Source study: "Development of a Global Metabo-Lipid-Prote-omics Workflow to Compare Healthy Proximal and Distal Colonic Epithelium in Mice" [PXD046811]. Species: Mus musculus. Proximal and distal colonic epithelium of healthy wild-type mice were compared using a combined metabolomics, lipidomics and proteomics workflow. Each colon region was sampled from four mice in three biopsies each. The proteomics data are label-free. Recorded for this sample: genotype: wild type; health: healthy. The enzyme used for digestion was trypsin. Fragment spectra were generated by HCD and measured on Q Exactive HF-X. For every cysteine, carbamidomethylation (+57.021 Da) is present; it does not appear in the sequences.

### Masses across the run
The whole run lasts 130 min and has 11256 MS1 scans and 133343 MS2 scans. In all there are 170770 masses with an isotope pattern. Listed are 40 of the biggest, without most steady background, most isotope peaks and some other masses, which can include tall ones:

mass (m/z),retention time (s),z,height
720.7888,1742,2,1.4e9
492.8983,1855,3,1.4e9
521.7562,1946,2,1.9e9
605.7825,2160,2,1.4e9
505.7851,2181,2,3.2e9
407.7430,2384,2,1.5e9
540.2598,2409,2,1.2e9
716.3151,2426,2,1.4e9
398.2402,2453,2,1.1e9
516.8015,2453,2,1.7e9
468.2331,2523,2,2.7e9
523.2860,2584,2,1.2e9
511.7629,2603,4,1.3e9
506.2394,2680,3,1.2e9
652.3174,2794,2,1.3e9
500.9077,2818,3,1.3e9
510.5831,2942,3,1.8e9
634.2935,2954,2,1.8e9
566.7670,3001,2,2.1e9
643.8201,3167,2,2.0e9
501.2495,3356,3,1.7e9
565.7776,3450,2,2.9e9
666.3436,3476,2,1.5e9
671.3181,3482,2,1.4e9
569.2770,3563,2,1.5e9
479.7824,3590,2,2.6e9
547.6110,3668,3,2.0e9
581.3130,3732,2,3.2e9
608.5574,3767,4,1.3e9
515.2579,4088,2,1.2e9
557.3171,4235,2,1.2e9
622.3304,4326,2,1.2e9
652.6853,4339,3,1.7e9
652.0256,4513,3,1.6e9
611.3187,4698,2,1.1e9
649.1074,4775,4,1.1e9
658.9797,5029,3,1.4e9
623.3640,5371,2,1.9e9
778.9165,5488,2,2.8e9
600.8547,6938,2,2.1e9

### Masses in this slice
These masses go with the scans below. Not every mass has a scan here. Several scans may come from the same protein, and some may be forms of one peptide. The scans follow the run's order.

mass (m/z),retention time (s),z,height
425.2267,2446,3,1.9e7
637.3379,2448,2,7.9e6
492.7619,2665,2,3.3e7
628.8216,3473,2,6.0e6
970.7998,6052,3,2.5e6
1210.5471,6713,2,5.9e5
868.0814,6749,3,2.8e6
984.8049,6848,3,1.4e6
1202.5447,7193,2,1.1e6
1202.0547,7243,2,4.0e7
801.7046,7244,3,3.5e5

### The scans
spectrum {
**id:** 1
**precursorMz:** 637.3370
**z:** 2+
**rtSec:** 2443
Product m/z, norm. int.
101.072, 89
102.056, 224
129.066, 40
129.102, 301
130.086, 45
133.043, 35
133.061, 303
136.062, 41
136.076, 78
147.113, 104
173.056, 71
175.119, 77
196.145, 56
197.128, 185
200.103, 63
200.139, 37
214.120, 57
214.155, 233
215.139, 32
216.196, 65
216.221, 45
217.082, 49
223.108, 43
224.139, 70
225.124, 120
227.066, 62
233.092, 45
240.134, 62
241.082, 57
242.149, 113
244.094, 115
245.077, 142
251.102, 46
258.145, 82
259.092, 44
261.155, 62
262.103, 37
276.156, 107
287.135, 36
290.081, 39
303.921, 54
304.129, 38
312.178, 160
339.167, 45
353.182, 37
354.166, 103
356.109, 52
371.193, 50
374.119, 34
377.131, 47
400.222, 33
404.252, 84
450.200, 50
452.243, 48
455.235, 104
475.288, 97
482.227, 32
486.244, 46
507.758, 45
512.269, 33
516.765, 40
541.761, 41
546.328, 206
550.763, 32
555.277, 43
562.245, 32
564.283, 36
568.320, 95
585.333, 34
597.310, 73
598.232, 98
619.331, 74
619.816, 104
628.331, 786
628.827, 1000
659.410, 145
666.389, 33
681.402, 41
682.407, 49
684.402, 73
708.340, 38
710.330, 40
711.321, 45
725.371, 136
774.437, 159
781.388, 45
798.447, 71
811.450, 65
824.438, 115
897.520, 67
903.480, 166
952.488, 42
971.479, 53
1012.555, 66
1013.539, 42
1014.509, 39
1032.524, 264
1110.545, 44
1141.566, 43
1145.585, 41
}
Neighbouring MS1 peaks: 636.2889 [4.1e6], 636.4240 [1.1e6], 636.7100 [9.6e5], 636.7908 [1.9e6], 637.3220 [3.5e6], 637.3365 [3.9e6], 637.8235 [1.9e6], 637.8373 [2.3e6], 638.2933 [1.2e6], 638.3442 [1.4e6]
Fragment matches: y1 = 147.113; y2 = 276.156; y3 = 404.252; y4 = 475.288; y5 = 546.328; y6 = 659.410; y7 = 774.437; y8 = 903.480; y8^2 = 452.243; y9 = 1032.524; y9^2 = 516.765; b2 = 242.149; b3 = 371.193; b10^2 = 564.283; y1-H2O = 129.102; y1-NH3 = 130.086; y2-H2O = 258.145; y9-H2O = 1014.509; y9-H2O^2 = 507.758; b2-H2O = 224.139; b2-NH3 = 225.124; b3-H2O = 353.182; b3-NH3 = 354.166; b4-H2O = 482.227; b5-NH3 = 598.232; b6-H2O = 710.330; b6-NH3 = 711.321; b10-H2O^2 = 555.277; a1 = 101.072; a2 = 214.155; parent-H2O^2 = 628.331; parent-NH3^2 = 628.827; internal AK = 200.139; internal ED-CO = 217.082; internal ED-H2O = 227.066; internal EE-H2O = 241.082; internal ED = 245.077; internal EE = 259.092; internal EED-H2O = 356.109; internal EED = 374.119; internal AAKE = 400.222; E immonium = 102.056
Peptide call: QLEEDIAAKEK (99%)
From: Tropomyosin 1, alpha (Tpm1, F8WID5)

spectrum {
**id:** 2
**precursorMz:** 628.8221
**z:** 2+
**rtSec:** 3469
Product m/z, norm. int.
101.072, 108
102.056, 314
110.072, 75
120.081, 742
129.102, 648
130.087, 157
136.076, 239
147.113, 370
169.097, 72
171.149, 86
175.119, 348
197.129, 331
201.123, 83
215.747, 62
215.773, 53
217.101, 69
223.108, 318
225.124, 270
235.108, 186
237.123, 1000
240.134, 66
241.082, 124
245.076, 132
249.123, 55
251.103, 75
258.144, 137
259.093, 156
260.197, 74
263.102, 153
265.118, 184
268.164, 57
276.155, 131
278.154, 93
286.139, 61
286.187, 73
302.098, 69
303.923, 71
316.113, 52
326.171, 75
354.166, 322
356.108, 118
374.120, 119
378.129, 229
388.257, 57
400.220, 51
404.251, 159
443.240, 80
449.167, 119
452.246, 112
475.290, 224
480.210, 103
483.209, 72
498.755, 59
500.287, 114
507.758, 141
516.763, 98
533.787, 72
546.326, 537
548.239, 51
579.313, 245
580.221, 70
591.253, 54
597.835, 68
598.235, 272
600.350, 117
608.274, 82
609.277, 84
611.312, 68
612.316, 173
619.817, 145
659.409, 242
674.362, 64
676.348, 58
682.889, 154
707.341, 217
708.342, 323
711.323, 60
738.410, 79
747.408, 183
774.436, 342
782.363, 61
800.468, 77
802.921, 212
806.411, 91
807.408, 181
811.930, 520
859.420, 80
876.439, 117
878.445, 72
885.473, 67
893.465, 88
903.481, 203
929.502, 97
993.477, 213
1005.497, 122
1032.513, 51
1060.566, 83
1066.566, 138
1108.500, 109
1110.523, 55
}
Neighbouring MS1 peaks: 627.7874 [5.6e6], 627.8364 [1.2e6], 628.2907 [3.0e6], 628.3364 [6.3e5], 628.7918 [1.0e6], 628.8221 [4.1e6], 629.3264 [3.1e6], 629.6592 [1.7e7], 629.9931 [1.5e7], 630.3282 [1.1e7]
Compared with scan 1, this peptide measures about 17.03 Da lighter. The peaks in common include that scan's y4, y5, y6, y7, y8, y8^2, y9 and y9^2. Shifted by that mass: that scan's b2 to 225.124, b3 to 354.166.
Fragment matches: y1 = 147.113; y2 = 276.155; y3 = 404.251; y4 = 475.290; y5 = 546.326; y6 = 659.409; y7 = 774.436; y8 = 903.481; y8^2 = 452.246; y9 = 1032.513; y9^2 = 516.763; b2 = 225.124; b3 = 354.166; b4 = 483.209; b5 = 598.235; b6 = 711.323; b7 = 782.363; b10 = 1110.523; y1-H2O = 129.102; y1-NH3 = 130.087; y2-H2O = 258.144; y8-H2O = 885.473; y8-H2O^2 = 443.240; y9-H2O^2 = 507.758; b5-H2O = 580.221; a2 = 197.129; a3 = 326.171; parent-H2O^2 = 619.817; internal EED-H2O = 356.108; internal EED = 374.120; internal AAKE = 400.220; Q immonium = 101.072; E immonium = 102.056
Peptide call: [-17.0265]-QLEEDIAAKEK (99%)
From: Tropomyosin 1, alpha (Tpm1, F8WID5)
Probable co-eluting peptide: TYEEGLKHEANNLQLK (3+, m/z 629.66): y2 = 260.197; b2 = 265.118; y3 = 388.257; y7 = 800.468; y8 = 929.502; y9 = 1066.566

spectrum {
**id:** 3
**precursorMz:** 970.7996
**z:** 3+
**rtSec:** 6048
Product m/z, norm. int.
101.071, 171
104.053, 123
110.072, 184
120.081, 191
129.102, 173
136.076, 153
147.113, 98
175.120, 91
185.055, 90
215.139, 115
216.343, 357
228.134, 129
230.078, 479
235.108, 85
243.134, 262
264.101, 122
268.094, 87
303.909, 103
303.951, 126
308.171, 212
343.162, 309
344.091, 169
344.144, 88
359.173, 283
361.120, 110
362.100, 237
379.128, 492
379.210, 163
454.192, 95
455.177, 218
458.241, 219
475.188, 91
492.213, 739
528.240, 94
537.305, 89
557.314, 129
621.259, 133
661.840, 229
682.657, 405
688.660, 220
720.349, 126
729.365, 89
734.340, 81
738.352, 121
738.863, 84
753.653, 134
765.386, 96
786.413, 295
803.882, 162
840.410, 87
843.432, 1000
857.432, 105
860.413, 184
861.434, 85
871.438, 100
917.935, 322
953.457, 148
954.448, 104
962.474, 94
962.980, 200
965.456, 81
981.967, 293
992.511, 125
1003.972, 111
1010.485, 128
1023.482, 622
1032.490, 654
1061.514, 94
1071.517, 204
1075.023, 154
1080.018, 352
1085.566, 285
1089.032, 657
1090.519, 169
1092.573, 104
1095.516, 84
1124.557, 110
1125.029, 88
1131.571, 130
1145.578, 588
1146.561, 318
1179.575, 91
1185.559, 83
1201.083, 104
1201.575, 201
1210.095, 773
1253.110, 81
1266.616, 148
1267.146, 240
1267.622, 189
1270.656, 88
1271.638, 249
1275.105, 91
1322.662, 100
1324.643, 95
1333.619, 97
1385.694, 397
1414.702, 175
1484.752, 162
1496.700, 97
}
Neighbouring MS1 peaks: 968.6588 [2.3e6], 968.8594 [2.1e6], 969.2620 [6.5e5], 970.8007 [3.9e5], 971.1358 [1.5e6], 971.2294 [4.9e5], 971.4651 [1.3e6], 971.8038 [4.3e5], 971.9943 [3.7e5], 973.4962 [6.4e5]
Fragment matches: y2 = 264.101; y3 = 379.128; y4 = 492.213; y5 = 621.259; y6 = 734.340; b3 = 308.171; b4 = 379.210; b7 = 765.386; b9 = 992.511; b13^2 = 738.352; b14^2 = 803.882; b15^2 = 860.413; b16^2 = 917.935; b17^2 = 981.967; b18^2 = 1032.490; b19^2 = 1089.032; b20^2 = 1145.578; b21^2 = 1210.095; b22^2 = 1266.616; y3-H2O = 361.120; y3-NH3 = 362.100; y4-NH3 = 475.188; b8-H2O = 861.434; b13-H2O^2 = 729.365; b18-H2O^2 = 1023.482; b19-H2O^2 = 1080.018; b21-H2O^2 = 1201.083; b21-NH3^2 = 1201.575; internal TL = 215.139; internal NL = 228.134; internal N[+0.9840]N = 230.078; internal LE = 243.134; internal LN[+0.9840]N = 343.162; Q immonium = 101.071; M immonium = 104.053; H immonium = 110.072
Peptide call: VAHAKEENLSMHQMLDQTLLELN[+0.9840]NM (60%); alternatively VAHAKEENLSMHQMLDQTLLELNN[+0.9840]M (30%)
The site of the modification is ambiguous.
From: Tropomyosin 1, alpha (Tpm1, F8WID5)

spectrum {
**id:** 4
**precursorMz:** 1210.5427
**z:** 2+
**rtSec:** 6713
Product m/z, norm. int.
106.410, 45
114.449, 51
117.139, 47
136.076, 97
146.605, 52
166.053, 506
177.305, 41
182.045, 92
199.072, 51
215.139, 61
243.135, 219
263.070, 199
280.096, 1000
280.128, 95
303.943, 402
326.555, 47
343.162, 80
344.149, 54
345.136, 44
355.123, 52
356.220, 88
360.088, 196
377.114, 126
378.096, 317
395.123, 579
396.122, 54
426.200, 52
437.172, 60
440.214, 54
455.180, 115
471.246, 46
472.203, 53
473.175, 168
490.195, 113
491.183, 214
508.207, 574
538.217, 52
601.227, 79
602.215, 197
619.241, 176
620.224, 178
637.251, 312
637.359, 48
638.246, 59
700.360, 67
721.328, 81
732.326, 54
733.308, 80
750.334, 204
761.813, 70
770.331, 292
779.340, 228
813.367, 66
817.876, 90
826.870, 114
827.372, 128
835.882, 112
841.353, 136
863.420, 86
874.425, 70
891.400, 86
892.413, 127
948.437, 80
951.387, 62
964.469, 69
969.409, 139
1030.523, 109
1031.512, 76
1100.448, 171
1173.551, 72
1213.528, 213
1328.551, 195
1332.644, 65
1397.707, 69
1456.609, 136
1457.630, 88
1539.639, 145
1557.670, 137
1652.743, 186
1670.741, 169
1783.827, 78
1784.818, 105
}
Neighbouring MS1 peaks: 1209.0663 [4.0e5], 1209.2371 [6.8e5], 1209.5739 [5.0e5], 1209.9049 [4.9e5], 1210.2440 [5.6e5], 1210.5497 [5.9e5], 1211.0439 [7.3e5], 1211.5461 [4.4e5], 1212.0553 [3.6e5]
Fragment matches: y1 = 166.053; y2 = 280.096; y3 = 395.123; y4 = 508.207; y5 = 637.251; y6 = 750.334; y7 = 863.420; y8 = 964.469; b7 = 841.353; b8 = 969.409; b9 = 1100.448; b10 = 1213.528; b11 = 1328.551; b12 = 1456.609; b13 = 1557.670; b13^2 = 779.340; b14 = 1670.741; b14^2 = 835.882; b15 = 1783.827; b15^2 = 892.413; y2-NH3 = 263.070; y3-H2O = 377.114; y3-NH3 = 378.096; y4-H2O = 490.195; y4-NH3 = 491.183; y5-H2O = 619.241; y5-NH3 = 620.224; y6-H2O = 732.326; y6-NH3 = 733.308; b3-H2O = 355.123; b8-H2O = 951.387; b13-H2O = 1539.639; b13-H2O^2 = 770.331; b14-H2O = 1652.743; b14-H2O^2 = 826.870; b14-NH3^2 = 827.372; b16-NH3^2 = 948.437; a3 = 345.136; internal TL = 215.139; internal LE = 243.135; internal LN[+0.9840]N = 343.162; internal LLE = 356.220; internal LELN[+0.9840] = 471.246; internal ELN[+0.9840]N = 472.203; b15 M+1 = 1784.818
Peptide call: EENLSMHQMLDQTLLELN[+0.9840]NM[+15.9949] (98%)
From: Tropomyosin 1, alpha (Tpm1, F8WID5)

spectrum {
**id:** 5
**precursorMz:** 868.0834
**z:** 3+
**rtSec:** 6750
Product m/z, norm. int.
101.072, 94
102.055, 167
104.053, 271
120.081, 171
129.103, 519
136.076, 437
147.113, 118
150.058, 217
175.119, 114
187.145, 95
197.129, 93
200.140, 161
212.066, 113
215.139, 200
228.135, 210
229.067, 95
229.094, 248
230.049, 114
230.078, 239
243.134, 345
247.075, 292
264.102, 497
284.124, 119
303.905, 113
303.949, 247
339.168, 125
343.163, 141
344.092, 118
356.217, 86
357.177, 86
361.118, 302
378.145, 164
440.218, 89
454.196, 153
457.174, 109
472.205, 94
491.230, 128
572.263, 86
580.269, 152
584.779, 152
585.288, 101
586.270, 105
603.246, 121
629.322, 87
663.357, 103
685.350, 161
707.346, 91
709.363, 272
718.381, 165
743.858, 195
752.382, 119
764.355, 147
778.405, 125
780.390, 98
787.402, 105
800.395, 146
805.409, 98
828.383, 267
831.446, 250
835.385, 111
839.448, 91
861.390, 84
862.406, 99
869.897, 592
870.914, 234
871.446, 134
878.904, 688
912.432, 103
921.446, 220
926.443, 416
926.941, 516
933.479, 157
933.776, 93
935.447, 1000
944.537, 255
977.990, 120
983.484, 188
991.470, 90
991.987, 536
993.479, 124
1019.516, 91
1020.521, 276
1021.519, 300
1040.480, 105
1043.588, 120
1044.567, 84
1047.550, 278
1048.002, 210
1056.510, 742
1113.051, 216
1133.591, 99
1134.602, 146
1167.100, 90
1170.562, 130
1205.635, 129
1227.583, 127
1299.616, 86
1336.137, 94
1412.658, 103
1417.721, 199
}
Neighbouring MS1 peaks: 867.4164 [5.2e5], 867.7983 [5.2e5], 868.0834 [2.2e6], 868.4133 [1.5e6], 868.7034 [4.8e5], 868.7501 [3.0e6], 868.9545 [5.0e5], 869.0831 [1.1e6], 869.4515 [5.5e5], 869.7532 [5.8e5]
Fragment matches: y1 = 150.058; y2 = 264.102; y3 = 378.145; y4 = 491.230; b2 = 200.140; b5 = 572.263; b6 = 685.350; b9 = 1040.480; b10^2 = 584.779; b12 = 1412.658; b13^2 = 764.355; b14^2 = 828.383; b15^2 = 878.904; b16^2 = 935.447; b17^2 = 991.987; b18^2 = 1056.510; b19^2 = 1113.051; y2-NH3 = 247.075; y3-NH3 = 361.118; y5-NH3 = 603.246; b4-H2O = 440.218; b15-H2O^2 = 869.897; b16-H2O^2 = 926.443; b16-NH3^2 = 926.941; b17-NH3^2 = 983.484; b18-NH3^2 = 1048.002; parent-NH3^3 = 862.406; internal TL-CO = 187.145; internal TL-H2O = 197.129; internal TL = 215.139; internal NL = 228.135; internal NN = 229.094; internal LE = 243.134; internal ENL-H2O = 339.168; internal LLE = 356.217; internal ENL = 357.177; Q immonium = 101.072; E immonium = 102.055; M immonium = 104.053
Peptide call: AKEENLSMHQMLDQTLLELNNM (99%)
From: Tropomyosin 1, alpha (Tpm1, F8WID5)

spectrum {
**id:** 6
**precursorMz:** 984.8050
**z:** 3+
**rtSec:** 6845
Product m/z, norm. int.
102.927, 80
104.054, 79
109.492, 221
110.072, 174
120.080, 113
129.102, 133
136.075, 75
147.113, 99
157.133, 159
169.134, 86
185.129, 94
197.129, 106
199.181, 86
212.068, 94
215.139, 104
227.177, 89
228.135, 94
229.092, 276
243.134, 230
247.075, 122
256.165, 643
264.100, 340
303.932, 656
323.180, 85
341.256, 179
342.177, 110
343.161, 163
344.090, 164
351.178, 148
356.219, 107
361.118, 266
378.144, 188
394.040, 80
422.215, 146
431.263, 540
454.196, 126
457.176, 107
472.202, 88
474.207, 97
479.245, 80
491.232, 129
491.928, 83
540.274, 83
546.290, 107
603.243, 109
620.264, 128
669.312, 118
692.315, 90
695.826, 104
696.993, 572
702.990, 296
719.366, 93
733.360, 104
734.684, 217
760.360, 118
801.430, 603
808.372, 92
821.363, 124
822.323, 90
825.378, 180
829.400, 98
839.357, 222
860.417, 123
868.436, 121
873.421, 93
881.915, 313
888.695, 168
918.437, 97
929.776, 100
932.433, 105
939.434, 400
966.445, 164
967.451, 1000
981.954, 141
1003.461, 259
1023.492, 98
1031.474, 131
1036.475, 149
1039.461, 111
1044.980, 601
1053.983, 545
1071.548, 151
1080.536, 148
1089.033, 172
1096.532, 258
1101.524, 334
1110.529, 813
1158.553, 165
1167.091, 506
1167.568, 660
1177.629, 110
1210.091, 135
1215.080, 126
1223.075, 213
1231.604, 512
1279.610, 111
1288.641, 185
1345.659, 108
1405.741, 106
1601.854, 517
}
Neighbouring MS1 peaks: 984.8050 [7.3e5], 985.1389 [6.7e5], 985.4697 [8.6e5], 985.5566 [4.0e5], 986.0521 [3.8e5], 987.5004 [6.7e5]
Fragment matches: -
Peptide call: not identified

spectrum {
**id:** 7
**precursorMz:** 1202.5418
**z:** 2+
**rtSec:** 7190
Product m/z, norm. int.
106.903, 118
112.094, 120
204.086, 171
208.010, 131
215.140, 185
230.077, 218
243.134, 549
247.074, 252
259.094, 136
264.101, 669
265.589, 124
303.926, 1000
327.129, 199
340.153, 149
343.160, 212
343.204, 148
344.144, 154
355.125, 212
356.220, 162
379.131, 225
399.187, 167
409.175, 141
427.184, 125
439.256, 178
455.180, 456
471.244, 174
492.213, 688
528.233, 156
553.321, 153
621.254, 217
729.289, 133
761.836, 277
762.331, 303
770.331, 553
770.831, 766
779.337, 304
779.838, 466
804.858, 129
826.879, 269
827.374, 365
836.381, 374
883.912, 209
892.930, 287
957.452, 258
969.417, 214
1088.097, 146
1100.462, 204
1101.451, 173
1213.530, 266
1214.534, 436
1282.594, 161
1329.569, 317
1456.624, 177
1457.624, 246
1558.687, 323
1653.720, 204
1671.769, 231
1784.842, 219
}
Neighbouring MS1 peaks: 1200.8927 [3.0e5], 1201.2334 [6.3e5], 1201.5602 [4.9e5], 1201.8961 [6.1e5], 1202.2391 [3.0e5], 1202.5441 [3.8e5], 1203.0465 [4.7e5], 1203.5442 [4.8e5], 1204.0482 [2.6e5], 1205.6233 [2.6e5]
Fragment matches: y2 = 264.101; b2 = 259.094; b9 = 1101.451; b10 = 1214.534; b11 = 1329.569; b12 = 1457.624; b13 = 1558.687; b13^2 = 779.838; b14 = 1671.769; b14^2 = 836.381; b15 = 1784.842; b15^2 = 892.930; b16^2 = 957.452; y2-NH3 = 247.074; b13-H2O^2 = 770.831; b14-H2O = 1653.720; b14-H2O^2 = 827.374; b15-H2O^2 = 883.912; internal QTL = 343.204
Peptide call: EEN[+0.9840]LSMHQMLDQTLLELNNM (35%); alternatively EENLSMHQ[+0.9840]MLDQTLLELNNM (5%)
The site of the modification is ambiguous.
From: Tropomyosin 1, alpha (Tpm1, F8WID5), if the peptide is right

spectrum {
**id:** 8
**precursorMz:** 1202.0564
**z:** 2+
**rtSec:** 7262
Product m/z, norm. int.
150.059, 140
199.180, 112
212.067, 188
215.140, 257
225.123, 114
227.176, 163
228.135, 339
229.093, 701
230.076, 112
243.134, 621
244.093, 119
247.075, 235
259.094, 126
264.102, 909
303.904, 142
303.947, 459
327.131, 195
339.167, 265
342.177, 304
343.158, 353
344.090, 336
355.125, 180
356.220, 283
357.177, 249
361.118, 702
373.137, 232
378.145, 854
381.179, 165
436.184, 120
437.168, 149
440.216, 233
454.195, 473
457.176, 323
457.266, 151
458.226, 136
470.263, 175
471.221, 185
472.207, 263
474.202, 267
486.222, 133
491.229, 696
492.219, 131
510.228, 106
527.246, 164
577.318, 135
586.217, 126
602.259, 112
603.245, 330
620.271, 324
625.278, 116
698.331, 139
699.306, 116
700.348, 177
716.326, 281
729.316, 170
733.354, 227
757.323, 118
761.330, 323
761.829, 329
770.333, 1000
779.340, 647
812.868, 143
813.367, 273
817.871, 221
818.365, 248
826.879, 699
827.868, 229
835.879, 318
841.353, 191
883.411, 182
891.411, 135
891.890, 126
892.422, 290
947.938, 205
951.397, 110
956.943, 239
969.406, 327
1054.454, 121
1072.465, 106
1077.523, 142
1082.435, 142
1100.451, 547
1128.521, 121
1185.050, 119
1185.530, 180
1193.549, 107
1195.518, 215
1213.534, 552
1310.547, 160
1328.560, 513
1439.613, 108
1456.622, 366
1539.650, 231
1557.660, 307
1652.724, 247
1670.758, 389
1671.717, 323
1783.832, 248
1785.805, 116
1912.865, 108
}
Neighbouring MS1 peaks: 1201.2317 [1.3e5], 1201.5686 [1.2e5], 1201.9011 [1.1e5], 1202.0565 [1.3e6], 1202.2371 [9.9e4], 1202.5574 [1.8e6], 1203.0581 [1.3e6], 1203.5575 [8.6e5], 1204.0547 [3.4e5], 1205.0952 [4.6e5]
Against scan 5, the neutral mass is about 199.13 Da lighter. Recurring here: that scan's y1, y2, y3 and y4. Shifted by that mass, divided by the ion's charge: that scan's b5 to 373.137 (b3 here), b6 to 486.222 (b4 here), b9 to 841.353 (b7 here), b12 to 1213.534 (b10 here), b15^2 to 779.340 (b13^2 here).
Fragment matches: y1 = 150.059; y2 = 264.102; y3 = 378.145; y4 = 491.229; y5 = 620.271; y6 = 733.354; b2 = 259.094; b3 = 373.137; b4 = 486.222; b7 = 841.353; b8 = 969.406; b9 = 1100.451; b10 = 1213.534; b11 = 1328.560; b12 = 1456.622; b13 = 1557.660; b13^2 = 779.340; b14 = 1670.758; b14^2 = 835.879; b15 = 1783.832; b15^2 = 892.422; b16 = 1912.865; b16^2 = 956.943; y2-NH3 = 247.075; y3-NH3 = 361.118; y4-NH3 = 474.202; y5-H2O = 602.259; y5-NH3 = 603.245; y6-NH3 = 716.326; y19-H2O^2 = 1128.521; b3-H2O = 355.125; b8-H2O = 951.397; b9-H2O = 1082.435; b10-H2O = 1195.518; b11-H2O = 1310.547; b13-H2O = 1539.650; b13-H2O^2 = 770.333; b14-H2O^2 = 826.879; b15-H2O^2 = 883.411; b16-H2O^2 = 947.938; a4 = 458.226; parent-NH3^2 = 1193.549; internal LL-CO = 199.180; internal TL = 215.140; internal LE-H2O = 225.123; internal LL = 227.176; internal NL = 228.135; internal NN = 229.093; internal LE = 243.134; internal EN = 244.093; internal ENL-H2O = 339.167; internal LNN = 342.177; internal LLE = 356.220; internal ENL = 357.177; internal TLLE = 457.266; internal LELN = 470.263; internal ELNN = 471.221
Peptide call: EENLSMHQMLDQTLLELNNM (99%)
From: Tropomyosin 1, alpha (Tpm1, F8WID5)

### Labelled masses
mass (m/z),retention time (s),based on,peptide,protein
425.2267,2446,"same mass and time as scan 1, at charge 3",QLEEDIAAKEK,Tpm1
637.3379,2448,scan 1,QLEEDIAAKEK,Tpm1
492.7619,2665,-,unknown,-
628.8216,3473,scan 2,[-17.0265]-QLEEDIAAKEK,Tpm1
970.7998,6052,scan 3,VAHAKEENLSMHQMLDQTLLELN[+0.9840]NM (site uncertain),Tpm1
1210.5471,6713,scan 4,EENLSMHQMLDQTLLELN[+0.9840]NM[+15.9949],Tpm1
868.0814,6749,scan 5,AKEENLSMHQMLDQTLLELNNM,Tpm1
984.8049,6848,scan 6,unknown,-
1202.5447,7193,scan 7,EEN[+0.9840]LSMHQMLDQTLLELNNM (only a guess),"Tpm1, if the peptide is right"
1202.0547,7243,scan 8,EENLSMHQMLDQTLLELNNM,Tpm1
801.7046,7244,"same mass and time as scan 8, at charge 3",EENLSMHQMLDQTLLELNNM,Tpm1

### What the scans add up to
- Scans 1, 2, 3, 4, 5 and 8: 4 peptides of Tropomyosin 1, alpha (Tpm1, F8WID5). These scans cover residues 38-48 and 302-326 of its 326 residues. Scan 7 may belong here too.